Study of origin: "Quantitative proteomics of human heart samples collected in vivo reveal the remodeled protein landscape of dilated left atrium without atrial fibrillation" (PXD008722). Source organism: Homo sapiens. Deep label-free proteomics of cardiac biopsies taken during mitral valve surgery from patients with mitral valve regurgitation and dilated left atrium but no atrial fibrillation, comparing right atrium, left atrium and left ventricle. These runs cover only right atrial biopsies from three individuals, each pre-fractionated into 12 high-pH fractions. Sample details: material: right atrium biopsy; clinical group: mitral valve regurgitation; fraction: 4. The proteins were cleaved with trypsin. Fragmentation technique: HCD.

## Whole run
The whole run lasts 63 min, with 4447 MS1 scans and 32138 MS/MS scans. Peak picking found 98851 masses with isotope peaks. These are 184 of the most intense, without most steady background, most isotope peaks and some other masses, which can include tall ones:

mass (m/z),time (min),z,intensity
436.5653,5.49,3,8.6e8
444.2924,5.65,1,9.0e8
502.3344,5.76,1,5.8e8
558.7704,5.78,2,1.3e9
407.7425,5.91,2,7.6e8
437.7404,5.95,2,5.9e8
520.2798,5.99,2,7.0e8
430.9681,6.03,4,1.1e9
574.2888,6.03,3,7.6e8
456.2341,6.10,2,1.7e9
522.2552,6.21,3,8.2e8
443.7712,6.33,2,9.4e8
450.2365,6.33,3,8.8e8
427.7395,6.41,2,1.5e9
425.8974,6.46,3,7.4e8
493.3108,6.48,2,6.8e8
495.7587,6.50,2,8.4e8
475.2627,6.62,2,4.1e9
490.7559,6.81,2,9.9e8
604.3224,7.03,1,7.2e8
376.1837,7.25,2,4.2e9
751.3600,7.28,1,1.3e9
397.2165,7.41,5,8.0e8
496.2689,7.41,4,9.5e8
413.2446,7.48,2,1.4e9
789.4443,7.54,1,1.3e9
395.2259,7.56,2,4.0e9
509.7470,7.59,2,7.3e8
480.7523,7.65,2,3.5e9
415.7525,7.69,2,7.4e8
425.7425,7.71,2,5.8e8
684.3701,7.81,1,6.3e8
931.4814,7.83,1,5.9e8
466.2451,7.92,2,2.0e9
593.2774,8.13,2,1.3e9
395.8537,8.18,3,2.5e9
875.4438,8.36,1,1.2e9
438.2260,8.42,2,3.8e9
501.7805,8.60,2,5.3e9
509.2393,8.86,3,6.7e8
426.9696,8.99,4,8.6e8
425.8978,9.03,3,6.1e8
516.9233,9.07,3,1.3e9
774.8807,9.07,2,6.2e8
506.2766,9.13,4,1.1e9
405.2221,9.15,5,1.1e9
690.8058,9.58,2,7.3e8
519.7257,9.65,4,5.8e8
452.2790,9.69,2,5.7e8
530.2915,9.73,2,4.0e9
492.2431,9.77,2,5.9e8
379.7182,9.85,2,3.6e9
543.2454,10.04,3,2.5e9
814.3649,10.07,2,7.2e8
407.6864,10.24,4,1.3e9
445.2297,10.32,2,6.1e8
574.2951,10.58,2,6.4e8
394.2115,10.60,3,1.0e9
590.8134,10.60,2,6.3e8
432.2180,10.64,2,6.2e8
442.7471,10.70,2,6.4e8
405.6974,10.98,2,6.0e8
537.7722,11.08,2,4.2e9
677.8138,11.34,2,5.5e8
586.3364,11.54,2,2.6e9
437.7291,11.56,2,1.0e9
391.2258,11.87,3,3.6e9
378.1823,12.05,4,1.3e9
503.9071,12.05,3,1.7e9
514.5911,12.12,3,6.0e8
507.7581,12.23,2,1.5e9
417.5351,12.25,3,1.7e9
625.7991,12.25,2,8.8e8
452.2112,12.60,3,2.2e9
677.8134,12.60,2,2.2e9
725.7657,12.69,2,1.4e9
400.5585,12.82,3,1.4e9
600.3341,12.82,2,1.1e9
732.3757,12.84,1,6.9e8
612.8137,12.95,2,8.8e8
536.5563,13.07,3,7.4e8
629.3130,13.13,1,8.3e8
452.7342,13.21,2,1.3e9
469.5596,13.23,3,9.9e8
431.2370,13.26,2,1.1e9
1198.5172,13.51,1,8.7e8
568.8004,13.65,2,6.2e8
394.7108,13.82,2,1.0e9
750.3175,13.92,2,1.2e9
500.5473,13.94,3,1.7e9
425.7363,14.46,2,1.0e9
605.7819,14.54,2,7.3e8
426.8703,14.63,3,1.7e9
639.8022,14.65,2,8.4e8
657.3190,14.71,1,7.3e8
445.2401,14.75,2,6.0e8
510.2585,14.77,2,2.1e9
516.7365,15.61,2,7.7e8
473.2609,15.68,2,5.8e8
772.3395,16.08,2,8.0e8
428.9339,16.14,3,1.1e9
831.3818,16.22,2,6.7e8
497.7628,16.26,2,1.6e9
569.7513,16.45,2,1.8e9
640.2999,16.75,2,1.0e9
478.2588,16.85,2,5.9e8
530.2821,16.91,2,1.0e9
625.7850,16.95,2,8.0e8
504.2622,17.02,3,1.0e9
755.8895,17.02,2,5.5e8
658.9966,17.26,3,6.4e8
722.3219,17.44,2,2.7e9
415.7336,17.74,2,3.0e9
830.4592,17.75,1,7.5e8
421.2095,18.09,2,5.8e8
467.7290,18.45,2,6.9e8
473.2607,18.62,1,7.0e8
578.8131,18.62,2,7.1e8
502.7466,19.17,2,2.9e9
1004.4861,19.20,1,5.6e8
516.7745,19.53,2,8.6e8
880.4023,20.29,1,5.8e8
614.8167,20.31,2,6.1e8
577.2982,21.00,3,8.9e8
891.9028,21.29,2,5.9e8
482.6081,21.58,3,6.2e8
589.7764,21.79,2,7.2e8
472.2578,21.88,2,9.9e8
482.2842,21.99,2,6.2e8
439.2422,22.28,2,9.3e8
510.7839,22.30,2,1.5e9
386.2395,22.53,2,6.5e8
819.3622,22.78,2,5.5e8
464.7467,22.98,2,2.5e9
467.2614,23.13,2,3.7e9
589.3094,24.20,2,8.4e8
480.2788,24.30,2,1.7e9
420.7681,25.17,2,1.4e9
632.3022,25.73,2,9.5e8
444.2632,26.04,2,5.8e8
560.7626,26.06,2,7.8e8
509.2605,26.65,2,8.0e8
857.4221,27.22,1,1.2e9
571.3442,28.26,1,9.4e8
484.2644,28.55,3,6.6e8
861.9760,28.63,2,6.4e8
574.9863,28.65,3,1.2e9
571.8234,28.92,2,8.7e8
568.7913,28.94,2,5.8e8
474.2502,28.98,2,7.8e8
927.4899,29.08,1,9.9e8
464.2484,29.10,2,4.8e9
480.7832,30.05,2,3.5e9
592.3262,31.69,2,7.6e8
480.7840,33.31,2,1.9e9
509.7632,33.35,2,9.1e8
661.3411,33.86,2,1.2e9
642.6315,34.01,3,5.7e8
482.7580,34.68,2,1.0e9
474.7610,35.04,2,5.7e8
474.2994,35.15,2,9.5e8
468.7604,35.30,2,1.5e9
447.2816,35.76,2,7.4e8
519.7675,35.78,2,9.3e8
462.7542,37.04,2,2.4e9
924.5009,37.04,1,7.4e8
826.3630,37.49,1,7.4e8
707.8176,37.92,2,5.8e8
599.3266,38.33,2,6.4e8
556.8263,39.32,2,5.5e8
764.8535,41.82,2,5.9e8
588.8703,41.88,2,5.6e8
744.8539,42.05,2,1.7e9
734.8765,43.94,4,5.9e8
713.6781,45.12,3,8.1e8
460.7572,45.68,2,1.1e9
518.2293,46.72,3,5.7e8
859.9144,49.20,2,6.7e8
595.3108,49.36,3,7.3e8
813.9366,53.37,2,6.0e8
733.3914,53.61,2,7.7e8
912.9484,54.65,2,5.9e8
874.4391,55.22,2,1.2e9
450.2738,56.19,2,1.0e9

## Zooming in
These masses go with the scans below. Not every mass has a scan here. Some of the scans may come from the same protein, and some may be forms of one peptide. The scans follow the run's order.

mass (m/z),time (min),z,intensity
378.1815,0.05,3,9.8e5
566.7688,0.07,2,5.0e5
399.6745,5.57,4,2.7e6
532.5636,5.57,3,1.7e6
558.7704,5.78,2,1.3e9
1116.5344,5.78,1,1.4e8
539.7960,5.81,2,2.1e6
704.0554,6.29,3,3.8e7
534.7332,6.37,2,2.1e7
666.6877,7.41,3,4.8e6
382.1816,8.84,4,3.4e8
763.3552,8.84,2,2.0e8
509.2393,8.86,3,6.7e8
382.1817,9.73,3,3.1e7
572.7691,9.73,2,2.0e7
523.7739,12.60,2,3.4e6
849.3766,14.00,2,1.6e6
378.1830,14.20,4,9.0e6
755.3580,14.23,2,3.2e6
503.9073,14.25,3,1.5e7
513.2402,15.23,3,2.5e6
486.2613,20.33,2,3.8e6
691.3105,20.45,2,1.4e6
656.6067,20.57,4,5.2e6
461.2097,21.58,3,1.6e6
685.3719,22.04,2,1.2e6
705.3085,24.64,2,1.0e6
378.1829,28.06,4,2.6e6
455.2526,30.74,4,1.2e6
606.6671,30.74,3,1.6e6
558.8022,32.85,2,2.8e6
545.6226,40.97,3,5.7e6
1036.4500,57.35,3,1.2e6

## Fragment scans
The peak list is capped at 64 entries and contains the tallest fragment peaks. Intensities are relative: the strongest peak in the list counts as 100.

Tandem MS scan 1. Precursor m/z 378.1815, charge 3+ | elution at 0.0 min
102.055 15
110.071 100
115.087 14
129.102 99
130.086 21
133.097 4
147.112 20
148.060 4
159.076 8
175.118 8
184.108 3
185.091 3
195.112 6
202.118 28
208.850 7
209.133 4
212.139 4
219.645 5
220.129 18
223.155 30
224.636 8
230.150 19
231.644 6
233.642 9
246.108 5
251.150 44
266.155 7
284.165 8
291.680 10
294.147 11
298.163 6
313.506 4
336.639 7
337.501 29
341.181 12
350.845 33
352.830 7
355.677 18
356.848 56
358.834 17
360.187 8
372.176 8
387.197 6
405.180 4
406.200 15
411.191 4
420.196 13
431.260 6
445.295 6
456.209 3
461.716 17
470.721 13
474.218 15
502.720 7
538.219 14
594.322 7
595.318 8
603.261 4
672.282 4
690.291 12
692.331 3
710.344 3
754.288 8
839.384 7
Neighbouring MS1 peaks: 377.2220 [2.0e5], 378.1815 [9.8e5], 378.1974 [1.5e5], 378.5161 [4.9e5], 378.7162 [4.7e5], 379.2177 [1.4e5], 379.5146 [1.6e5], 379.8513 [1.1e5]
Explained peaks: 102.055 -> Imm-E, 110.071 -> Imm-H, 129.102 -> y1-H2O, 130.086 -> y1-NH3, 147.112 -> y1, 223.155 -> a2, 224.636 -> b4-H2O 2+, 230.150 -> y2-CH4SO, 233.642 -> b4 2+, 251.150 -> b2, 294.147 -> y2, 298.163 -> b5 2+, 355.677 -> b6 2+, 356.848 -> p-CH4SO 3+, 372.176 -> p-H2O 3+, 405.180 -> y3-H2O, 411.191 -> b7-H2O 2+, 420.196 -> b7 2+, 474.218 -> y4-CH4SO, 538.219 -> y4, 595.318 -> b5, 603.261 -> y5-CH4SO, 690.291 -> y6-CH4SO, 692.331 -> b6-H2O, 710.344 -> b6, 754.288 -> y6, 839.384 -> b7
Peptide matches:
* HLKSEDEM[Oxidation]K [99%]

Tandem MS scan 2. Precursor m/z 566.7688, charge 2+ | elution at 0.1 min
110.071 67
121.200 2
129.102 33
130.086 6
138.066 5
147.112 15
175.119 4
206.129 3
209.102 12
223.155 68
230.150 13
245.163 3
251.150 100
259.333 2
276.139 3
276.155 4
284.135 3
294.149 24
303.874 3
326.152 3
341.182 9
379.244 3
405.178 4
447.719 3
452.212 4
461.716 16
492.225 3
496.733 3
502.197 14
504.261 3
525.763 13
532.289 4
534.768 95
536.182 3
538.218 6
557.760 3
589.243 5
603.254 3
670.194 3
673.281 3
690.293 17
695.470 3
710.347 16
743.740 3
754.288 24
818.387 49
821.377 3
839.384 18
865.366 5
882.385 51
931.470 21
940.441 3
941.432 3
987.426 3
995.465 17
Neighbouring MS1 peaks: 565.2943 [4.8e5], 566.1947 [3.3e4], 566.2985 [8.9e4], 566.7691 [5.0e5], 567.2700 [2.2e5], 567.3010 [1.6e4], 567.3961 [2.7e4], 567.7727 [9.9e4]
Same neutral mass as scan 1, at another charge and at about the same time. Recurring here: that scan's b2, b6, b7, y1, y2, y4 and y6.
Explained peaks: 110.071 -> Imm-H, 129.102 -> y1-H2O, 130.086 -> y1-NH3, 147.112 -> y1, 223.155 -> a2, 230.150 -> y2-CH4SO, 251.150 -> b2, 276.139 -> y2-H2O, 294.149 -> y2, 379.244 -> b3, 405.178 -> y3-H2O, 534.768 -> p-CH4SO 2+, 538.218 -> y4, 557.760 -> p-H2O 2+, 690.293 -> y6-CH4SO, 710.347 -> b6, 754.288 -> y6, 818.387 -> y7-CH4SO, 821.377 -> b7-H2O, 839.384 -> b7, 865.366 -> y7-NH3, 882.385 -> y7, 931.470 -> y8-CH4SO, 995.465 -> y8
Peptide matches:
* HLKSEDEM[Oxidation]K [99%]

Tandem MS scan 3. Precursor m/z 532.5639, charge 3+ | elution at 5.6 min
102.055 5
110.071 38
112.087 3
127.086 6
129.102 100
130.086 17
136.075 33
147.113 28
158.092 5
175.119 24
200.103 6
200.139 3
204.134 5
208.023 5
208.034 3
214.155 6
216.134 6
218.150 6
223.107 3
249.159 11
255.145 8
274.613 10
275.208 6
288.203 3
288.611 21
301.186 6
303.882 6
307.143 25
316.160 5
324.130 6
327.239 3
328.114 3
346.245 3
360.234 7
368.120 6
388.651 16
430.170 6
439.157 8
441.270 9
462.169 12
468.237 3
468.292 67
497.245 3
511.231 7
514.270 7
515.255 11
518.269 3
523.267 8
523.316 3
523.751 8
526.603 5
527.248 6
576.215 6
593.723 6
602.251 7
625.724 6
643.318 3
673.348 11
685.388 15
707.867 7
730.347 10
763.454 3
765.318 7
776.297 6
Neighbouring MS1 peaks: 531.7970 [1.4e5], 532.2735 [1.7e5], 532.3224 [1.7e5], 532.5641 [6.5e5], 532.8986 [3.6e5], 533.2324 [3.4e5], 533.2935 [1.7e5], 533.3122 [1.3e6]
Explained peaks: 102.055 -> Imm-E, 110.071 -> Imm-H, 129.102 -> y1-H2O, 130.086 -> y1-NH3, 147.113 -> y1, 275.208 -> y2, 288.611 -> b5 2+, 324.130 -> b6 2+, 328.114 -> internal PDD, 346.245 -> y3, 368.120 -> b3, 388.651 -> b7 2+, 439.157 -> b4, 462.169 -> b8 2+, 511.231 -> p-CH4SO 3+, 527.248 -> internal PDDAK, 576.215 -> b5, 625.724 -> b11 2+, 673.348 -> y6, 776.297 -> b7
Peptide matches:
* HDDAHAEM[Oxidation]PDDAKK [99%]

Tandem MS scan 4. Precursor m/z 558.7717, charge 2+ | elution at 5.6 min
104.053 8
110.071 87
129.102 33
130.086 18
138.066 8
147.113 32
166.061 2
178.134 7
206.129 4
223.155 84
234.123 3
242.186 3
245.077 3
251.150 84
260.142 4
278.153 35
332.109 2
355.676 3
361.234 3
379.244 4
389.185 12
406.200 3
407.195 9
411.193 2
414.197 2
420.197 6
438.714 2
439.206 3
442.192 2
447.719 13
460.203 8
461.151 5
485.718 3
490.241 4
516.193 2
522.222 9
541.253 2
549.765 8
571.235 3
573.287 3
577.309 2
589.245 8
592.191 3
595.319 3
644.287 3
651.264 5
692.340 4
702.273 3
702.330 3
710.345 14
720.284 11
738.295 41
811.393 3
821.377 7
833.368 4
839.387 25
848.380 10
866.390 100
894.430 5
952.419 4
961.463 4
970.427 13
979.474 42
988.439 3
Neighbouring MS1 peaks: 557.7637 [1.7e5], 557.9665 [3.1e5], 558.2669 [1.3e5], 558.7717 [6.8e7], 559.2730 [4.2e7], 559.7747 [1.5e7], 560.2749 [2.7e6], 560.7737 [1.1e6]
Against scan 1, the neutral mass is about 15.99 Da lighter. The peaks in common include that scan's b2, b5, b6, b6 2+, b7, b7 2+ and y1. Shifted by that mass: that scan's y2 to 278.153, y4 to 522.222, y6 to 738.295.
Explained peaks: 104.053 -> Imm-M, 110.071 -> Imm-H, 129.102 -> y1-H2O, 130.086 -> y1-NH3, 147.113 -> y1, 223.155 -> a2, 242.186 -> internal LK, 245.077 -> internal ED, 251.150 -> b2, 260.142 -> y2-H2O, 278.153 -> y2, 332.109 -> internal SED, 355.676 -> b6 2+, 361.234 -> b3-H2O, 379.244 -> b3, 389.185 -> y3-H2O, 407.195 -> y3, 411.193 -> b7-H2O 2+, 420.197 -> b7 2+, 460.203 -> internal KSED, 461.151 -> internal SEDE, 485.718 -> b8 2+, 490.241 -> y8 2+, 522.222 -> y4, 549.765 -> p-H2O 2+, 577.309 -> b5-H2O, 595.319 -> b5, 651.264 -> y5, 692.340 -> b6-H2O, 710.345 -> b6, 720.284 -> y6-H2O, 738.295 -> y6, 811.393 -> a7, 821.377 -> b7-H2O, 839.387 -> b7, 848.380 -> y7-H2O, 866.390 -> y7, 952.419 -> b8-H2O, 961.463 -> y8-H2O, 970.427 -> b8, 979.474 -> y8
Peptide matches:
* HLKSEDEMK [99%]

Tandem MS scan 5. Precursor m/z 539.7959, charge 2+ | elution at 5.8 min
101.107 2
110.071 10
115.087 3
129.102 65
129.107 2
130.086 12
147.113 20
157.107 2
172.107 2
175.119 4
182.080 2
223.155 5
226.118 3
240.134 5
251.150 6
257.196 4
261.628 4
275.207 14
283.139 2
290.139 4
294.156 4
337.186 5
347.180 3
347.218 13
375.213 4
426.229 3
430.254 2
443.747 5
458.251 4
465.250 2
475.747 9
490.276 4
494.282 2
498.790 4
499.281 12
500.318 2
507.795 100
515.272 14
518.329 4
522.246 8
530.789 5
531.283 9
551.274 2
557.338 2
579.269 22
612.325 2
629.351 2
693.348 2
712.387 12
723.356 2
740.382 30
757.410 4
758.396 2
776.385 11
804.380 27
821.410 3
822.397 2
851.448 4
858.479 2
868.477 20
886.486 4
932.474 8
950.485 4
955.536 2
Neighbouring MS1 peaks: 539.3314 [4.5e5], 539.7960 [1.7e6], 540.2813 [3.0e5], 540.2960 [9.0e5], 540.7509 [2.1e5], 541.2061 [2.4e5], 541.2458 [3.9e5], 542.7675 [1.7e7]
Explained peaks: 101.107 -> Imm-K, 129.102 -> y1-H2O, 130.086 -> y1-NH3, 147.113 -> y1, 257.196 -> y2-H2O, 261.628 -> b4 2+, 275.207 -> y2, 283.139 -> internal GPQ, 290.139 -> b5 2+, 347.218 -> a3, 375.213 -> b3, 426.229 -> y7 2+, 458.251 -> b4-CH4SO, 500.318 -> y4, 507.795 -> p-CH4SO 2+, 515.272 -> b5-CH4SO, 522.246 -> b4, 530.789 -> p-H2O 2+, 531.283 -> p-NH3 2+, 551.274 -> a5, 557.338 -> y5, 579.269 -> b5, 612.325 -> b6-CH4SO, 740.382 -> b7-CH4SO, 776.385 -> a7, 804.380 -> b7, 851.448 -> y7, 858.479 -> y8-CH4SO, 868.477 -> b8-CH4SO, 932.474 -> b8
Peptide matches:
* RAFM[Oxidation]GPQKK [99%]

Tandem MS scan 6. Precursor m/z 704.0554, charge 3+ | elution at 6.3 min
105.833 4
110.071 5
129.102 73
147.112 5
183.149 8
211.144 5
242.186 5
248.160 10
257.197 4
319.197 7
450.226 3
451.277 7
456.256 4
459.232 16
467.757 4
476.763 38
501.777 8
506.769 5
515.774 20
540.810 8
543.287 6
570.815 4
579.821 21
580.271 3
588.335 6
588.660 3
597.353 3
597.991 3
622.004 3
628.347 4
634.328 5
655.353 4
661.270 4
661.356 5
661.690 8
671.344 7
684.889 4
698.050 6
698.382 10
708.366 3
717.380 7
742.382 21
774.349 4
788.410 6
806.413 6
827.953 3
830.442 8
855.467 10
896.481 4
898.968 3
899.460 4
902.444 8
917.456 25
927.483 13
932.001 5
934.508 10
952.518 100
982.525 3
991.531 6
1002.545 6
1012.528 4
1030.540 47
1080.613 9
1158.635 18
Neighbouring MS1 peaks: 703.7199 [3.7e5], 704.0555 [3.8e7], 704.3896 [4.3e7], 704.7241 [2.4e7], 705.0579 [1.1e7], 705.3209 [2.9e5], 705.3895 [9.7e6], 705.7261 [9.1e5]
Explained peaks: 110.071 -> Imm-H, 129.102 -> b2 2+, 147.112 -> y1, 183.149 -> internal PL-CO, 211.144 -> internal PL, 242.186 -> internal IK, 248.160 -> y2, 257.197 -> b2, 319.197 -> y3, 450.226 -> b8-H2O 2+, 451.277 -> b4, 456.256 -> y4, 459.232 -> b8 2+, 467.757 -> y9-H2O 2+, 476.763 -> y9 2+, 506.769 -> b9-H2O 2+, 515.774 -> b9 2+, 540.810 -> y10 2+, 543.287 -> y5, 570.815 -> b10-H2O 2+, 579.821 -> b10 2+, 588.335 -> b5, 597.353 -> y11 2+, 628.347 -> b11 2+, 634.328 -> internal PLAQSH, 661.356 -> y18 3+, 661.690 -> y18 3+ M+1, 671.344 -> y6, 684.889 -> b12 2+, 698.050 -> p-H2O 3+, 698.382 -> p-NH3 3+, 717.380 -> b6, 742.382 -> y7, 788.410 -> b7, 827.953 -> b15 2+, 830.442 -> y15 2+, 855.467 -> y8, 896.481 -> b16 2+, 898.968 -> y16 2+, 917.456 -> b8, 927.483 -> y17 2+, 932.001 -> b17 2+, 934.508 -> y9-H2O, 952.518 -> y9, 982.525 -> b18 2+, 991.531 -> y18 2+, 1002.545 -> a9, 1012.528 -> b9-H2O, 1030.540 -> b9, 1080.613 -> y10, 1158.635 -> b10
Peptide matches:
* KKGHHEAEIKPLAQSHATK [70%]
* KKGHHEAELKPLAQSHATK [30%]
Leucine and isoleucine cannot be told apart here.

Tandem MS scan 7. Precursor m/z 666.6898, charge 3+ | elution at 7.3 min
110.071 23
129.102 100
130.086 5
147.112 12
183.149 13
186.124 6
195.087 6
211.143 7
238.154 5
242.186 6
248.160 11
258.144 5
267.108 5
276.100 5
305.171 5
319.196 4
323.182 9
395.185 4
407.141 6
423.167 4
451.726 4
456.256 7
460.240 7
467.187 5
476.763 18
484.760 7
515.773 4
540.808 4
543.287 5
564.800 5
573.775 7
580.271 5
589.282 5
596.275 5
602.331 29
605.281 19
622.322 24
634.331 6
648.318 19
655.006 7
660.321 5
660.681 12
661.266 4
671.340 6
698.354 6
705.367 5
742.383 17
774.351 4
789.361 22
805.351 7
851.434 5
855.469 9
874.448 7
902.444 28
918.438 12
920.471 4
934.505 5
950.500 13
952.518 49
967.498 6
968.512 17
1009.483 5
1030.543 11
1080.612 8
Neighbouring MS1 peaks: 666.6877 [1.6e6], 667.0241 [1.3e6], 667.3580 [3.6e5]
Explained peaks: 110.071 -> Imm-H, 129.102 -> y1-H2O, 130.086 -> y1-NH3, 147.112 -> y1, 186.124 -> b2, 248.160 -> y2, 305.171 -> b3-H2O, 319.196 -> y3, 323.182 -> b3, 395.185 -> b7 2+, 451.726 -> b8 2+, 456.256 -> y4, 460.240 -> b4, 467.187 -> internal HEAE, 484.760 -> y9 2+, 515.773 -> b9 2+, 543.287 -> y5, 589.282 -> b5, 660.321 -> b6, 660.681 -> p-H2O 3+, 671.340 -> y6, 742.383 -> y7, 789.361 -> b7, 855.469 -> y8, 874.448 -> a8, 902.444 -> b8, 950.500 -> y9-H2O, 968.512 -> y9, 1030.543 -> b9
Peptide matches:
* KGHHEAEIKP[Oxidation]LAQSHATK [40%]
* KGHHEAELKP[Oxidation]LAQSHATK [30%]
Leucine and isoleucine cannot be told apart here.

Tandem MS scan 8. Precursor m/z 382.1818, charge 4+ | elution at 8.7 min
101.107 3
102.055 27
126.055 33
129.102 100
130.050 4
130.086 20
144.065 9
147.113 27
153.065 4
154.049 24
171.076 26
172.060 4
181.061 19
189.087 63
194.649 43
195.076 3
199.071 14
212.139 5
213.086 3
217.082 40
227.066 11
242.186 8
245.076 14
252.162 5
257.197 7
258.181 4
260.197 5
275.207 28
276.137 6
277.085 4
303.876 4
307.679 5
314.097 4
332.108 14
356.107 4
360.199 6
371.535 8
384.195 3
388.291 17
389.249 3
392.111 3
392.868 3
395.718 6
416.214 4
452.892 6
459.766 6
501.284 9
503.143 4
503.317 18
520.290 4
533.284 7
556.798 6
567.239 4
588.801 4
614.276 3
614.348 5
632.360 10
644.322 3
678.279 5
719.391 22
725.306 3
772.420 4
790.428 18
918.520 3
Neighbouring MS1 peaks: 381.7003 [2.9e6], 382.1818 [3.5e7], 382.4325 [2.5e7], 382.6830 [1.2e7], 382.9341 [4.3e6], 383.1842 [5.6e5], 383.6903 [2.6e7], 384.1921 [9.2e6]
Explained peaks: 101.107 -> Imm-K, 102.055 -> Imm-E, 129.102 -> y1-H2O, 130.086 -> y1-NH3, 147.113 -> y1, 189.087 -> a2, 194.649 -> y3 2+, 199.071 -> b2-H2O, 217.082 -> b2, 227.066 -> internal ED-H2O, 242.186 -> internal LK, 245.076 -> internal ED, 252.162 -> y4 2+, 257.197 -> y2-H2O, 258.181 -> y2-NH3, 275.207 -> y2, 276.137 -> internal M[Oxidation]K, 277.085 -> internal EM[Oxidation], 307.679 -> y5-H2O 2+, 314.097 -> b3-H2O, 332.108 -> b3, 360.199 -> y6 2+, 388.291 -> y3, 392.111 -> internal DEM[Oxidation], 395.718 -> y7 2+, 416.214 -> internal KASE, 459.766 -> y8 2+, 501.284 -> y9-CH4SO 2+, 503.317 -> y4, 533.284 -> y9 2+, 588.801 -> y10-H2O 2+, 614.348 -> y5-H2O, 632.360 -> y5, 719.391 -> y6, 772.420 -> y7-H2O, 790.428 -> y7, 918.520 -> y8
Peptide matches:
* SEDEM[Oxidation]KASEDLKK [99%]

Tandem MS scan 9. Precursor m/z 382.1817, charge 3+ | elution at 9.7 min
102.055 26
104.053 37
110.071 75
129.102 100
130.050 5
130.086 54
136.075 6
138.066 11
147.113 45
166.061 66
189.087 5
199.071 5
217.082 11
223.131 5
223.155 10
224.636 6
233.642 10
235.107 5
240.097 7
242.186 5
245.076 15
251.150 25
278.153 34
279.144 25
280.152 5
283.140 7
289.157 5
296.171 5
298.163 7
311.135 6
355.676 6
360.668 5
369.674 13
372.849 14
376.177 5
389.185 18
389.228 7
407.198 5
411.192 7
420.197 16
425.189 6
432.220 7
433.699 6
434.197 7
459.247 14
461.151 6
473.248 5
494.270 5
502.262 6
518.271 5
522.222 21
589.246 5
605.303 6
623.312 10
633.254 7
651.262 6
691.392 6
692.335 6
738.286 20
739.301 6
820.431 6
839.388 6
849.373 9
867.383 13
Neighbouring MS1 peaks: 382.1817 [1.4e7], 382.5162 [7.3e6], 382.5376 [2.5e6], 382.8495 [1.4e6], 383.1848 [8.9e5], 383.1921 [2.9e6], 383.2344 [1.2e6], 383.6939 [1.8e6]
Relative to scan 4, the neutral mass is about 27.99 Da heavier. Recurring here: that scan's y1, y2, y3, y4 and y5. Moved by the same mass, divided by the ion's charge: scan 4's b2 to 279.144, b5 to 623.312, b6 2+ to 369.674, b7 to 867.383, b7 2+ to 434.197.
Explained peaks: 102.055 -> Imm-E, 104.053 -> Imm-M, 110.071 -> Imm-H, 129.102 -> y1-H2O, 130.086 -> y1-NH3, 138.066 -> a1, 147.113 -> y1, 166.061 -> b1, 189.087 -> internal SE-CO, 199.071 -> internal SE-H2O, 217.082 -> internal SE, 242.186 -> internal LK, 245.076 -> internal ED, 251.150 -> a2, 278.153 -> y2, 279.144 -> b2, 360.668 -> b6-H2O 2+, 369.674 -> b6 2+, 376.177 -> p-H2O 3+, 389.185 -> y3-H2O, 389.228 -> b3-H2O, 407.198 -> y3, 425.189 -> b7-H2O 2+, 433.699 -> y7 2+, 434.197 -> b7 2+, 461.151 -> internal SEDE, 494.270 -> b4, 522.222 -> y4, 605.303 -> b5-H2O, 623.312 -> b5, 633.254 -> y5-H2O, 651.262 -> y5, 839.388 -> a7, 849.373 -> b7-H2O, 867.383 -> b7
Peptide matches:
* [Formyl]-HLKSEDEMK [90%]

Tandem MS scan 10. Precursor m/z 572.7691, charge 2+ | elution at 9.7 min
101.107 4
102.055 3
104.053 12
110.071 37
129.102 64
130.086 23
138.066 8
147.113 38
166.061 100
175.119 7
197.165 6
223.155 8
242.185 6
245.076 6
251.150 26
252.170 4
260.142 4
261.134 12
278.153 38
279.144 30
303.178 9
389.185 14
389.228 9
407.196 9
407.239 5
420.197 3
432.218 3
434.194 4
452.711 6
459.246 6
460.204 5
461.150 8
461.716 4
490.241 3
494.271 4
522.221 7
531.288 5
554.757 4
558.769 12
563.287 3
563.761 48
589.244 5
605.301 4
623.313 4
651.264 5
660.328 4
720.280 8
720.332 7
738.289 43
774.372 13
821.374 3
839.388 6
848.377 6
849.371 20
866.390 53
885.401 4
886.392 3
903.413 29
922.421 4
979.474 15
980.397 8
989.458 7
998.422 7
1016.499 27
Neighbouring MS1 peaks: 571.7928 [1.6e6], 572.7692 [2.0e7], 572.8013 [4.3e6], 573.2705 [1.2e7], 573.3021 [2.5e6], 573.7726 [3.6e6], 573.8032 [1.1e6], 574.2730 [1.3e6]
Same neutral mass as scan 9, in a different charge state and at about the same time. Recurring here: scan 9's b4, b5, b7 2+, y1, y2, y3, y4 and y5.
Explained peaks: 101.107 -> Imm-K, 102.055 -> Imm-E, 104.053 -> Imm-M, 110.071 -> Imm-H, 129.102 -> y1-H2O, 130.086 -> y1-NH3, 138.066 -> a1, 147.113 -> y1, 166.061 -> b1, 242.185 -> internal LK, 245.076 -> internal ED, 251.150 -> a2, 260.142 -> y2-H2O, 261.134 -> b2-H2O, 278.153 -> y2, 279.144 -> b2, 389.185 -> y3-H2O, 389.228 -> b3-H2O, 407.196 -> y3, 407.239 -> b3, 434.194 -> b7 2+, 460.204 -> internal KSED, 461.150 -> internal SEDE, 490.241 -> y8 2+, 494.271 -> b4, 522.221 -> y4, 563.761 -> p-H2O 2+, 605.301 -> b5-H2O, 623.313 -> b5, 651.264 -> y5, 720.280 -> y6-H2O, 720.332 -> b6-H2O, 738.289 -> y6, 848.377 -> y7-H2O, 849.371 -> b7-H2O, 866.390 -> y7, 979.474 -> y8, 998.422 -> b8
Peptide matches:
* [Formyl]-HLKSEDEMK [90%]

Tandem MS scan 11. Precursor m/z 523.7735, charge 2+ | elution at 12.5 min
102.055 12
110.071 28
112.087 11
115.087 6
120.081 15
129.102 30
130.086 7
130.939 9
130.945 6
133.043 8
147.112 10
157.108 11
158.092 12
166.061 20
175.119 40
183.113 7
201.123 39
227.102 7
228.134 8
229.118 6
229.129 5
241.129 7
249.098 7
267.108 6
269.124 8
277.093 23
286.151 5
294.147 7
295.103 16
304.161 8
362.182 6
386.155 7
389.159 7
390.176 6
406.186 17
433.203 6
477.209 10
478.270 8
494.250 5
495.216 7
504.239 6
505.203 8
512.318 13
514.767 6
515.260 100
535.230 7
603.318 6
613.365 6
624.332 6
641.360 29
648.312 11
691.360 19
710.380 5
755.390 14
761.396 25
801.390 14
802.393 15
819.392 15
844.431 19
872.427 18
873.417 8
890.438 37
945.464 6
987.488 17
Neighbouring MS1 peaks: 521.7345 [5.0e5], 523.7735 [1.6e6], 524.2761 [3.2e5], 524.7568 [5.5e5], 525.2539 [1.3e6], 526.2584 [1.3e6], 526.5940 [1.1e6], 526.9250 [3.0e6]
Explained peaks: 102.055 -> Imm-E, 112.087 -> Imm-R-NH3, 133.043 -> Imm-C(cam), 157.108 -> y1-H2O, 158.092 -> y1-NH3, 175.119 -> y1, 229.129 -> y2-NH3, 269.124 -> b2-NH3, 286.151 -> b2, 389.159 -> y3-NH3, 406.186 -> y3, 512.318 -> b4, 514.767 -> p-H2O 2+, 515.260 -> p-NH3 2+, 535.230 -> y4, 613.365 -> a5, 624.332 -> b5-NH3, 641.360 -> b5, 648.312 -> y5, 761.396 -> y6, 801.390 -> b6, 844.431 -> a7, 872.427 -> b7, 873.417 -> y7-NH3, 890.438 -> y7
Peptide matches:
* RELIEC[Carbamidomethyl]AR [99%]

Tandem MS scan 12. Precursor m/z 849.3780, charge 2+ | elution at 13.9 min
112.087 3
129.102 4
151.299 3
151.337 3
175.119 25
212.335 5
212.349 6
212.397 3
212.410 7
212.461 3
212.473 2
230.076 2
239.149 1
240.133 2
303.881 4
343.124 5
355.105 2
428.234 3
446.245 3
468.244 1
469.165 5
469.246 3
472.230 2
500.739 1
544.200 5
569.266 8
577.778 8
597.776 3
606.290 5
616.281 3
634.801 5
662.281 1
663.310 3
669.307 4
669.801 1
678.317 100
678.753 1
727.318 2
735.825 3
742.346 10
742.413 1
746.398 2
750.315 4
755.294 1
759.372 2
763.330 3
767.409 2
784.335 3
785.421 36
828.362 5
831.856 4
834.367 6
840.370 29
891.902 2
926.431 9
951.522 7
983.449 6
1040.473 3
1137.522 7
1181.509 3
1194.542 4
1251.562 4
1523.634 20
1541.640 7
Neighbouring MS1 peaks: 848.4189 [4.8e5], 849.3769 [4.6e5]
Explained peaks: 112.087 -> Imm-R-NH3, 175.119 -> y1, 230.076 -> internal ND, 343.124 -> b3, 428.234 -> y3-H2O, 446.245 -> y3, 469.165 -> b5-H2O, 472.230 -> y8 2+, 500.739 -> y9 2+, 544.200 -> b6, 569.266 -> y11-NH3 2+, 577.778 -> y11 2+, 597.776 -> y12-NH3 2+, 606.290 -> y12 2+, 634.801 -> y13 2+, 669.307 -> y14-H2O 2+, 669.801 -> y14-NH3 2+, 678.317 -> y14 2+, 727.318 -> y15-NH3 2+, 735.825 -> y15 2+, 742.346 -> y6-NH3, 755.294 -> b9, 759.372 -> y6, 784.335 -> y16-NH3 2+, 840.370 -> p-H2O 2+, 926.431 -> y8-NH3, 983.449 -> y9-NH3, 1040.473 -> y10-NH3, 1137.522 -> y11-NH3, 1194.542 -> y12-NH3, 1251.562 -> y13-NH3, 1523.634 -> b16
Peptide matches:
* [Acetyl]-ANDSGGPGGPSPSERDR [99%]

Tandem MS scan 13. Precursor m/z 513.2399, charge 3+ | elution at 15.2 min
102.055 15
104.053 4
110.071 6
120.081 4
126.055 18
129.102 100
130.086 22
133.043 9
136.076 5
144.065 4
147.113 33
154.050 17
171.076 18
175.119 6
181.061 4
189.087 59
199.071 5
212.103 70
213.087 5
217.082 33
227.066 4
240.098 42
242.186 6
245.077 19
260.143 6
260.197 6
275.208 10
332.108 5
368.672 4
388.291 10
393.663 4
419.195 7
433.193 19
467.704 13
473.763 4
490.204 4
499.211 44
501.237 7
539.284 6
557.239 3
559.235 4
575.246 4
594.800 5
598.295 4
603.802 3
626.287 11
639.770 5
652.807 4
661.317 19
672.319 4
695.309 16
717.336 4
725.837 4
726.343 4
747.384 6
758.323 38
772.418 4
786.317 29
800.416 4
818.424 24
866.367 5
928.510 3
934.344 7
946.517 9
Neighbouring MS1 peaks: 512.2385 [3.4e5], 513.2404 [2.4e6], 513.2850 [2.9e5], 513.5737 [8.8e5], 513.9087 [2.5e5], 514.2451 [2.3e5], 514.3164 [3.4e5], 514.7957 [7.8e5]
Relative to scan 8, this peptide measures about 12.00 Da heavier. Shared peaks include that scan's b2, b3, y1, y2 and y3. Moved by the same mass, divided by the ion's charge: scan 8's y9 2+ to 539.284.
Explained peaks: 102.055 -> Imm-E, 104.053 -> Imm-M, 129.102 -> y1-H2O, 130.086 -> y1-NH3, 147.113 -> y1, 189.087 -> a2, 199.071 -> b2-H2O, 217.082 -> b2, 275.208 -> y2, 332.108 -> b3, 388.291 -> y3, 473.763 -> y8 2+, 539.284 -> y9 2+, 594.800 -> y10-H2O 2+, 603.802 -> y10 2+, 652.807 -> y11-NH3 2+, 661.317 -> y11 2+, 725.837 -> y12 2+, 726.343 -> y12 2+ M+1, 747.384 -> y6, 800.416 -> y7-H2O, 818.424 -> y7, 928.510 -> y8-H2O, 946.517 -> y8
Peptide matches:
* SEDEMKAS[Formyl]EDLKK [85%]

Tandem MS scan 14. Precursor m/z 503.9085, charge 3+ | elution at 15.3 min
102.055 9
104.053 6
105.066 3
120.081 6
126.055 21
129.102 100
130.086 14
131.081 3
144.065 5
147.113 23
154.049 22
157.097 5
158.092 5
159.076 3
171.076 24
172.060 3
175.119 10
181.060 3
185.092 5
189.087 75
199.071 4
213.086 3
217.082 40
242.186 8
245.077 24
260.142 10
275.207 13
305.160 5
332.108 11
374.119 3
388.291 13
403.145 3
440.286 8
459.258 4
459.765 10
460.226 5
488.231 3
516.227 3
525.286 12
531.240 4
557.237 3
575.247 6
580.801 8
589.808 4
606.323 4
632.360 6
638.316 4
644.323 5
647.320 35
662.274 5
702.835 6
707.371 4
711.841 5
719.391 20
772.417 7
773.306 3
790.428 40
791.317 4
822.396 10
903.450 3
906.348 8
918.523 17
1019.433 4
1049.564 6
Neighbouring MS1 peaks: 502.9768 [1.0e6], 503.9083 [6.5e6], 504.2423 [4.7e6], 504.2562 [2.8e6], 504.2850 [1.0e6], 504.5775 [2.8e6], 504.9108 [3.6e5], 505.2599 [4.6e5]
Against scan 8, the neutral mass is about 15.99 Da lighter. Recurring here: that scan's y1, y2, y3, y5, y6, y7, y8 and y8 2+. Shifted by that mass, divided by the ion's charge: scan 8's y9 2+ to 525.286.
Explained peaks: 102.055 -> Imm-E, 104.053 -> Imm-M, 129.102 -> y1-H2O, 130.086 -> y1-NH3, 131.081 -> internal AS-CO, 147.113 -> y1, 159.076 -> internal AS, 189.087 -> a2, 199.071 -> b2-H2O, 217.082 -> b2, 242.186 -> internal LK, 245.077 -> internal ED, 260.142 -> internal MK, 275.207 -> y2, 332.108 -> b3, 374.119 -> internal EDE, 388.291 -> y3, 403.145 -> internal ASED, 459.765 -> y8 2+, 525.286 -> y9 2+, 580.801 -> y10-H2O 2+, 589.808 -> y10 2+, 632.360 -> y5, 638.316 -> y11-H2O 2+, 647.320 -> y11 2+, 702.835 -> y12-H2O 2+, 711.841 -> y12 2+, 719.391 -> y6, 772.417 -> y7-H2O, 773.306 -> b7-H2O, 790.428 -> y7, 791.317 -> b7, 918.523 -> y8, 1049.564 -> y9
Peptide matches:
* SEDEMKASEDLKK [99%]

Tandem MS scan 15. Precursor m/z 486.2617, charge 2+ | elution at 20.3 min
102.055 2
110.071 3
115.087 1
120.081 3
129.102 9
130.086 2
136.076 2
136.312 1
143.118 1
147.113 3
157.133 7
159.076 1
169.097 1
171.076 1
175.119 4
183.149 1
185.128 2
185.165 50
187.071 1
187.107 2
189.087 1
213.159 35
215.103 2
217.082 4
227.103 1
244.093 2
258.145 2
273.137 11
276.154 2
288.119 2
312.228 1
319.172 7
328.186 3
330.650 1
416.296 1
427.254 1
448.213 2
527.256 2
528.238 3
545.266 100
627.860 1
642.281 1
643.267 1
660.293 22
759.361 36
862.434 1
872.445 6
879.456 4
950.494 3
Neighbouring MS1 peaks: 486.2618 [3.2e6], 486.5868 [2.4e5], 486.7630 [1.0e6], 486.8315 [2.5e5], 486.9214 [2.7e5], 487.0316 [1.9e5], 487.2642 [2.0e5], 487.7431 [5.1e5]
Explained peaks: 102.055 -> Imm-E, 175.119 -> y1, 185.165 -> a2, 187.107 -> internal VD-CO, 189.087 -> internal ES-CO, 213.159 -> b2, 215.103 -> internal VD, 217.082 -> internal ES, 227.103 -> internal PE, 273.137 -> y5 2+, 312.228 -> b3, 319.172 -> y3, 328.186 -> internal LVD, 330.650 -> y6 2+, 427.254 -> b4, 448.213 -> y4, 527.256 -> y5-H2O, 528.238 -> y5-NH3, 545.266 -> y5, 642.281 -> y6-H2O, 643.267 -> y6-NH3, 660.293 -> y6, 759.361 -> y7, 872.445 -> y8
Peptide matches:
* VLVDPESGR [99%]

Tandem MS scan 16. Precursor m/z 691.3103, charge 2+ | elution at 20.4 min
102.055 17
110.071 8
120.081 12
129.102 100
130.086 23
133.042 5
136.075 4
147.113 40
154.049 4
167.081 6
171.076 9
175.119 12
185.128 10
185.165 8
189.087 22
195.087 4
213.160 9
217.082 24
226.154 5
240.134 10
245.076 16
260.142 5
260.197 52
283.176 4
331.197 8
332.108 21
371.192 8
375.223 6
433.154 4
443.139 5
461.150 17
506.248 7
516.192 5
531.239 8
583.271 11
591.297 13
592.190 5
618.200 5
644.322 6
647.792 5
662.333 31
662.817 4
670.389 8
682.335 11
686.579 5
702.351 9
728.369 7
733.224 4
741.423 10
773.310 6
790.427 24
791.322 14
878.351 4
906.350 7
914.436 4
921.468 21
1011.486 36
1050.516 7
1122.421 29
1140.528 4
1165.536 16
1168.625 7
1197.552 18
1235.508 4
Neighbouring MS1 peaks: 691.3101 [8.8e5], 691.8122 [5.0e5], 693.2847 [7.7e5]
Compared with scan 14, this peptide measures about 128.10 Da lighter. The peaks in common include that scan's b2, b3, b7 and y1. Moved by the same mass: scan 14's y3 to 260.197 (y2 here), y6 to 591.297 (y5 here), y7 to 662.333 (y6 here), y8 to 790.427 (y7 here), y9 to 921.468 (y8 here).
Explained peaks: 102.055 -> Imm-E, 129.102 -> y1-H2O, 130.086 -> y1-NH3, 147.113 -> y1, 189.087 -> a2, 217.082 -> b2, 245.076 -> internal ED, 260.142 -> internal MK, 260.197 -> y2, 332.108 -> b3, 375.223 -> y3, 433.154 -> a4, 443.139 -> b4-H2O, 461.150 -> b4, 583.271 -> y10 2+, 591.297 -> y5, 592.190 -> b5, 644.322 -> y6-H2O, 647.792 -> y11 2+, 662.333 -> y6, 773.310 -> b7-H2O, 790.427 -> y7, 791.322 -> b7, 878.351 -> b8, 921.468 -> y8, 1050.516 -> y9, 1122.421 -> b10, 1165.536 -> y10, 1235.508 -> b11
Peptide matches:
* SEDEMKASEDLK [99%]
Apparently also in the isolation window: VLAENLAGPGKPSK [z=2] - 213.160 -> b2, 331.197 -> y3, 670.389 -> y7, 741.423 -> y8, 1168.625 -> y12

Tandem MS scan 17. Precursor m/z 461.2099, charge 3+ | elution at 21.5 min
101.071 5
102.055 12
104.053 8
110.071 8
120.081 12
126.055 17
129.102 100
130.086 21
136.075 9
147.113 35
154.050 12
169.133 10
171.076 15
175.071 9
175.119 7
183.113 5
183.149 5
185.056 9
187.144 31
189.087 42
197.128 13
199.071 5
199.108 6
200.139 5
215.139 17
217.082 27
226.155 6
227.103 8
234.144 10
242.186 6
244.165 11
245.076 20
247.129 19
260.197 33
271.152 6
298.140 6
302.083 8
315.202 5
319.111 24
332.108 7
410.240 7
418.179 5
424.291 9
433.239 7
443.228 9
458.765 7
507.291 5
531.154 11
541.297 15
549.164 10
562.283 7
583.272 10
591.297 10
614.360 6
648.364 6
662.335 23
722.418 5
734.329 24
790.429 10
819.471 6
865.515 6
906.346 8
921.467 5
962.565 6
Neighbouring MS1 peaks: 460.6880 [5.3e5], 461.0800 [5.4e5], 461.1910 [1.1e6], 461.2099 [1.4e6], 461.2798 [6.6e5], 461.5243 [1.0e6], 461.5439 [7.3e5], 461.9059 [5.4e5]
The same neutral mass as scan 16, in a different charge state. Recurring here: scan 16's b3, y1, y2, y5, y6, y7, y8 and y10 2+.
Explained peaks: 102.055 -> Imm-E, 104.053 -> Imm-M, 129.102 -> y1-H2O, 130.086 -> y1-NH3, 147.113 -> y1, 189.087 -> a2, 199.071 -> b2-H2O, 217.082 -> b2, 242.186 -> y2-H2O, 260.197 -> y2, 332.108 -> b3, 583.272 -> y10 2+, 591.297 -> y5, 662.335 -> y6, 790.429 -> y7, 921.467 -> y8
Peptide matches:
* SEDEMKASEDLK [99%]

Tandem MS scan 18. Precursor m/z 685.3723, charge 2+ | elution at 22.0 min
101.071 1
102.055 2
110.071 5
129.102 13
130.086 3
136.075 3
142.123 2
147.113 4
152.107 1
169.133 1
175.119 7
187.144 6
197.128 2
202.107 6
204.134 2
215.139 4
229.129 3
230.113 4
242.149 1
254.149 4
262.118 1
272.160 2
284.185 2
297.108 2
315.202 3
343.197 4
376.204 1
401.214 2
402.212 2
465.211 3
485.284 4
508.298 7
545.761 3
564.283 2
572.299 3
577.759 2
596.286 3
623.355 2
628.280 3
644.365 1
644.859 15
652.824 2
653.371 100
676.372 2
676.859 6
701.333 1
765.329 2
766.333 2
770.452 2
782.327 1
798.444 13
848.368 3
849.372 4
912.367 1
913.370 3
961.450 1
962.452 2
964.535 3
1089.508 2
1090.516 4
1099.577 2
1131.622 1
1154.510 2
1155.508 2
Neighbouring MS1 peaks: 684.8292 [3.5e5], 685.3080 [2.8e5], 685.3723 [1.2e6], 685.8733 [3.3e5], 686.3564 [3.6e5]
Explained peaks: 110.071 -> Imm-H, 175.119 -> y1, 508.298 -> y4-CH4SO, 572.299 -> y4, 653.371 -> p-CH4SO 2+, 676.372 -> p-H2O 2+, 676.859 -> p-NH3 2+, 770.452 -> a7, 798.444 -> b7, 1131.622 -> b10-CH4SO
Peptide matches:
* RVNILSDM[Oxidation]HLR [60%]
Apparently also in the isolation window: LTGAIM[Oxidation]HYGNM[Oxidation]K [z=2] - 147.113 -> y1, 215.139 -> b2, 272.160 -> b3, 343.197 -> b4, 465.211 -> y4, 628.280 -> y5, 912.367 -> y7

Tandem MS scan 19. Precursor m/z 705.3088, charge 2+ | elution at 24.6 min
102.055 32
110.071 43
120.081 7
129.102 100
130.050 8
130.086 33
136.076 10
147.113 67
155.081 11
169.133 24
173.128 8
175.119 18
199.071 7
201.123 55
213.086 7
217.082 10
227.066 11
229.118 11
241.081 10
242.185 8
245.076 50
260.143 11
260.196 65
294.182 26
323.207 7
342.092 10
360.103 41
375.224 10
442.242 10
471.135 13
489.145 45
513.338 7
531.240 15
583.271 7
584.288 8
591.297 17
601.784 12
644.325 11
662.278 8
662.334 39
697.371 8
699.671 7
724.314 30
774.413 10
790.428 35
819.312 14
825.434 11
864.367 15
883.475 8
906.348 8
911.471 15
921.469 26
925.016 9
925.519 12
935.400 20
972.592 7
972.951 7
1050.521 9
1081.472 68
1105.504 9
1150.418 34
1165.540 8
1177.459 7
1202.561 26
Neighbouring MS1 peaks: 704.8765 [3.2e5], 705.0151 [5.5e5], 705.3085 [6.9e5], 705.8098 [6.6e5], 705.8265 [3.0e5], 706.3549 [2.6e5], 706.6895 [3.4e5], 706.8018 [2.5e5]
Compared with scan 17, the neutral mass is about 28.00 Da heavier. The peaks in common include that scan's y1, y2, y5, y6, y7, y8 and y10 2+. Moved by the same mass: that scan's b2 to 245.076, b3 to 360.103.
Explained peaks: 102.055 -> Imm-E, 129.102 -> y1-H2O, 130.086 -> y1-NH3, 147.113 -> y1, 201.123 -> internal DL-CO, 217.082 -> a2, 227.066 -> b2-H2O, 229.118 -> internal DL, 242.185 -> y2-H2O, 245.076 -> b2, 260.143 -> internal MK, 260.196 -> y2, 342.092 -> b3-H2O, 360.103 -> b3, 375.224 -> y3, 471.135 -> b4-H2O, 489.145 -> b4, 583.271 -> y10 2+, 591.297 -> y5, 644.325 -> y6-H2O, 662.334 -> y6, 790.428 -> y7, 819.312 -> b7, 906.348 -> b8, 921.469 -> y8, 1050.521 -> y9, 1150.418 -> b10, 1165.540 -> y10
Peptide matches:
* [Formyl]-SEDEMKASEDLK [70%]
* S[Formyl]EDEMKASEDLK [20%]
Localization is not certain.

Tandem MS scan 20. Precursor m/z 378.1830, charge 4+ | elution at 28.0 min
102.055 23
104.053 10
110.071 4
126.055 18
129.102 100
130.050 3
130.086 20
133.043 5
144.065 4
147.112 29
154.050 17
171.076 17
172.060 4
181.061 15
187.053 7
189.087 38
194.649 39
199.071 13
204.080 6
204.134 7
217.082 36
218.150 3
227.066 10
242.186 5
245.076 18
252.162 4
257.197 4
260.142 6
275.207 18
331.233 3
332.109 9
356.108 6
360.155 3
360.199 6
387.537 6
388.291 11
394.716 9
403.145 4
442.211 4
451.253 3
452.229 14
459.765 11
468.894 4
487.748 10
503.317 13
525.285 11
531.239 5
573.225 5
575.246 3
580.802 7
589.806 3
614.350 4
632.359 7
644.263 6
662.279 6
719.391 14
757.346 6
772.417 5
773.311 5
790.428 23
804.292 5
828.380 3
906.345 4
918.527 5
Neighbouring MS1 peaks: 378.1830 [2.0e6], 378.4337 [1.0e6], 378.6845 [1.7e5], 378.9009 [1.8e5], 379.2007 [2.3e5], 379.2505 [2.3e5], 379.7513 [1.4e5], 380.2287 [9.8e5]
Same neutral mass as scan 14, in a different charge state, but 13 min later. The peaks in common include that scan's y3, y5, y6, y7, y8, y8 2+, y9 2+ and y10 2+.
Explained peaks: 102.055 -> Imm-E, 104.053 -> Imm-M, 129.102 -> y1-H2O, 130.086 -> y1-NH3, 147.112 -> y1, 189.087 -> a2, 194.649 -> y3 2+, 199.071 -> b2-H2O, 217.082 -> b2, 227.066 -> internal ED-H2O, 242.186 -> internal LK, 245.076 -> internal ED, 252.162 -> y4 2+, 257.197 -> y2-H2O, 260.142 -> internal MK, 275.207 -> y2, 332.109 -> b3, 360.199 -> y6 2+, 388.291 -> y3, 403.145 -> internal ASED, 451.253 -> y8-NH3 2+, 459.765 -> y8 2+, 503.317 -> y4, 525.285 -> y9 2+, 580.802 -> y10-H2O 2+, 589.806 -> y10 2+, 614.350 -> y5-H2O, 632.359 -> y5, 719.391 -> y6, 772.417 -> y7-H2O, 773.311 -> b7-H2O, 790.428 -> y7, 918.527 -> y8
Peptide matches:
* SEDEMKASEDLKK [99%]

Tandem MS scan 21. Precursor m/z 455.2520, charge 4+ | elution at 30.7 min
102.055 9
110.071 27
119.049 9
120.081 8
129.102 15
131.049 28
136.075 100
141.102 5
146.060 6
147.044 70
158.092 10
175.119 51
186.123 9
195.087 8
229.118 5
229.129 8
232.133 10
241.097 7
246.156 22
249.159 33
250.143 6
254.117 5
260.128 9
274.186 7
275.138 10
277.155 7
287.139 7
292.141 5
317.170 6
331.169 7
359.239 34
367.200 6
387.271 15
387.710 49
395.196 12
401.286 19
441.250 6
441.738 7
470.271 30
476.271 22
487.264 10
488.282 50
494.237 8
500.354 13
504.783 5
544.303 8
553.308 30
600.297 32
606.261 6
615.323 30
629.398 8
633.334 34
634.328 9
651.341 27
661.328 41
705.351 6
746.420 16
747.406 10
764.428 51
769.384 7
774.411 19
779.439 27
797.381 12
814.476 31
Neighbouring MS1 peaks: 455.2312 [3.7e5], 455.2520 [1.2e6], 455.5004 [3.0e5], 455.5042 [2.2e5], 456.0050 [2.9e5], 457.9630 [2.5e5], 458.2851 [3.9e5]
Explained peaks: 102.055 -> Imm-E, 110.071 -> Imm-H, 158.092 -> y1-NH3, 175.119 -> y1, 186.123 -> b2, 292.141 -> b6-NH3 2+, 401.286 -> y3, 476.271 -> y8 2+, 500.354 -> y4, 504.783 -> y9 2+, 544.303 -> y10-H2O 2+, 553.308 -> y10 2+, 600.297 -> b6, 606.261 -> internal PGHGQE, 629.398 -> y5, 814.476 -> y7
Peptide matches:
* GKVEADIPGHGQEVLIR [99%]

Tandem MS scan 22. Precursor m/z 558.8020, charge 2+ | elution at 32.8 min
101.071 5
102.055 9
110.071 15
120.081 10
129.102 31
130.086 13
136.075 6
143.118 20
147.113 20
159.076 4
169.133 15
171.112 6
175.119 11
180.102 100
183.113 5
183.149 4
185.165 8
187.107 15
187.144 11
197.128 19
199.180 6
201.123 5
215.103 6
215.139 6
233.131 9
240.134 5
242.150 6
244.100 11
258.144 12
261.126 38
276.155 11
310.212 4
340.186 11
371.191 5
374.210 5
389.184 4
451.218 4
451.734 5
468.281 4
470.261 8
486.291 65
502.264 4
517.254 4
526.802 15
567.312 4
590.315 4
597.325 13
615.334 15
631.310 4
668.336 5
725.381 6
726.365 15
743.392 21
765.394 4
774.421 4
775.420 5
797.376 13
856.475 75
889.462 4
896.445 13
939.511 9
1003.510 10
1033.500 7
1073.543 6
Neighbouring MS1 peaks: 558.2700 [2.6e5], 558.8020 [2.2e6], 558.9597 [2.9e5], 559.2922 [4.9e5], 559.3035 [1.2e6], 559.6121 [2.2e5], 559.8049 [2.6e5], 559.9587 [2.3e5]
Explained peaks: 101.071 -> Imm-Q, 102.055 -> Imm-E, 129.102 -> y1-H2O, 130.086 -> y1-NH3, 147.113 -> y1, 197.128 -> b2-CH4SO, 233.131 -> a2, 242.150 -> internal LQ, 258.144 -> y2-H2O, 261.126 -> b2, 276.155 -> y2, 310.212 -> b3-CH4SO, 340.186 -> internal EPL, 371.191 -> internal LQE, 374.210 -> b3, 389.184 -> internal M[Oxidation]LQ, 468.281 -> y4-H2O, 486.291 -> y4, 502.264 -> b4, 526.802 -> p-CH4SO 2+, 567.312 -> b5-CH4SO, 597.325 -> y5-H2O, 615.334 -> y5, 631.310 -> b5, 725.381 -> y6-H2O, 726.365 -> y6-NH3, 743.392 -> y6, 856.475 -> y7, 939.511 -> y8-CH4SO, 1003.510 -> y8
Peptide matches:
* LM[Oxidation]LQEPLEK [99%]

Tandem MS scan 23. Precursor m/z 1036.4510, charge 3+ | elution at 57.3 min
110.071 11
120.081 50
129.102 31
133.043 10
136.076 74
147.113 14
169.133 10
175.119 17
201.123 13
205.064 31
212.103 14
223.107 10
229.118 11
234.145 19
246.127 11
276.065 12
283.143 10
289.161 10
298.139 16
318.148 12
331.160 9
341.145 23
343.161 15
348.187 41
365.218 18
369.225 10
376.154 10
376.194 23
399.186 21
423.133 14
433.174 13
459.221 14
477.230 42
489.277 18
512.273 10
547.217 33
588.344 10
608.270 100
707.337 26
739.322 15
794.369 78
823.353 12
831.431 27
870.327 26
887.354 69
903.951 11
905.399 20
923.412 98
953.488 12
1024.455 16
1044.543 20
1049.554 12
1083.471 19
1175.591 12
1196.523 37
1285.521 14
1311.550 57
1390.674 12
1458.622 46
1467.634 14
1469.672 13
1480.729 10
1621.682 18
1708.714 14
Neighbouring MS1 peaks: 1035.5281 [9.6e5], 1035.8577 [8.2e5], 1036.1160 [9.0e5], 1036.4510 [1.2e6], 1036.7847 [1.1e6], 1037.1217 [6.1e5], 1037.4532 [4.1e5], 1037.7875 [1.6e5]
Explained peaks: 120.081 -> Imm-F, 129.102 -> y1-H2O, 133.043 -> Imm-C(cam), 136.076 -> Imm-Y, 147.113 -> y1, 201.123 -> internal LS, 205.064 -> b2, 212.103 -> internal NP, 229.118 -> internal LD, 234.145 -> y2, 276.065 -> internal DC[Carbamidomethyl], 318.148 -> b3, 331.160 -> y3-NH3, 341.145 -> internal PNE, 343.161 -> internal LDN, 348.187 -> y3, 376.154 -> internal M[Oxidation]LD, 399.186 -> internal PVSD, 423.133 -> internal FDC[Carbamidomethyl], 433.174 -> b4, 459.221 -> y4-H2O, 477.230 -> y4, 512.273 -> internal PVSDL, 547.217 -> b5, 608.270 -> y5, 707.337 -> y6, 794.369 -> y7, 823.353 -> b8-CH4SO, 870.327 -> b8-NH3, 887.354 -> b8, 905.399 -> y8-H2O, 923.412 -> y8, 1083.471 -> b10, 1196.523 -> y10, 1311.550 -> y11, 1458.622 -> y12, 1467.634 -> b14-H2O, 1621.682 -> y13, 1708.714 -> y14
Peptide matches:
* GM[Oxidation]LDNPNEPVSDLSYFDC[Carbamidomethyl]IESVMENSK via the M+1 peak [99%]

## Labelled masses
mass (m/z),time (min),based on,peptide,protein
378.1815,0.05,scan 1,HLKSEDEM[Oxidation]K,MB
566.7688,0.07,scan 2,HLKSEDEM[Oxidation]K,MB
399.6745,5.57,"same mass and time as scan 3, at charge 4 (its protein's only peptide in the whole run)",HDDAHAEM[Oxidation]PDDAKK,NAP1L5 (rests on one peptide)
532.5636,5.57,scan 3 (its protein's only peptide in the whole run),HDDAHAEM[Oxidation]PDDAKK,NAP1L5 (rests on one peptide)
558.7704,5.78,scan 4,HLKSEDEMK,MB
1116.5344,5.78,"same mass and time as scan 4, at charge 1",HLKSEDEMK,MB
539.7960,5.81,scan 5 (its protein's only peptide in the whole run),RAFM[Oxidation]GPQKK,RPL3L (rests on one peptide)
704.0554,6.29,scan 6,KKGHHEAEIKPLAQSHATK (I or L uncertain),MB
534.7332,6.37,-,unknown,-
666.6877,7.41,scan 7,KGHHEAEIKP[Oxidation]LAQSHATK (only a guess),"MB, if the peptide is right"
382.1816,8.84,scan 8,SEDEM[Oxidation]KASEDLKK,MB
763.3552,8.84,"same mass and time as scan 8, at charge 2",SEDEM[Oxidation]KASEDLKK,MB
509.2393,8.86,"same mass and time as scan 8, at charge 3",SEDEM[Oxidation]KASEDLKK,MB
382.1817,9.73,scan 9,[Formyl]-HLKSEDEMK,MB
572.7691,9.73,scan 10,[Formyl]-HLKSEDEMK,MB
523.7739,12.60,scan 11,RELIEC[Carbamidomethyl]AR,TLN2
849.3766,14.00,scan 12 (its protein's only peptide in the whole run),[Acetyl]-ANDSGGPGGPSPSERDR,EGLN1 (rests on one peptide)
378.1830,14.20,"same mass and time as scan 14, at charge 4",SEDEMKASEDLKK,MB
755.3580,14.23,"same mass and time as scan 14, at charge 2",SEDEMKASEDLKK,MB
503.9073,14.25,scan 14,SEDEMKASEDLKK,MB
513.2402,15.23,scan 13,SEDEMKAS[Formyl]EDLKK,MB
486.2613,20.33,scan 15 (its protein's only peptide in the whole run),VLVDPESGR,PROB1 (rests on one peptide)
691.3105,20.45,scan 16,SEDEMKASEDLK,MB
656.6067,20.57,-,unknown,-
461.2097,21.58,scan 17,SEDEMKASEDLK,MB
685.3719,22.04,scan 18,RVNILSDM[Oxidation]HLR (uncertain),"FXR1, if the peptide is right"
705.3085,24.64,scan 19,[Formyl]-SEDEMKASEDLK (site uncertain),MB
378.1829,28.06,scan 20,SEDEMKASEDLKK,MB
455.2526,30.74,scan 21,GKVEADIPGHGQEVLIR,MB
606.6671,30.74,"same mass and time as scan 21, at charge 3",GKVEADIPGHGQEVLIR,MB
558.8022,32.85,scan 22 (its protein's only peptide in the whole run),LM[Oxidation]LQEPLEK,COX19 (rests on one peptide)
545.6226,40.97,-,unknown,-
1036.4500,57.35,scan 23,GM[Oxidation]LDNPNEPVSDLSYFDC[Carbamidomethyl]IESVMENSK via the M+1 peak,TLN2

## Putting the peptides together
- Scans 1, 2, 4, 6, 8, 9, 10, 13, 14, 16, 17, 19, 20 and 21: 5 peptides of Myoglobin (MB, P02144). These scans cover residues 16-32, 49-64 and 79-97 of its 154 residues. Scan 7 may belong here too.
- Scans 11 and 23: 2 peptides of Talin-2 (TLN2, Q9Y4G6). These scans cover residues 1377-1403 and 1949-1956 of its 2542 residues.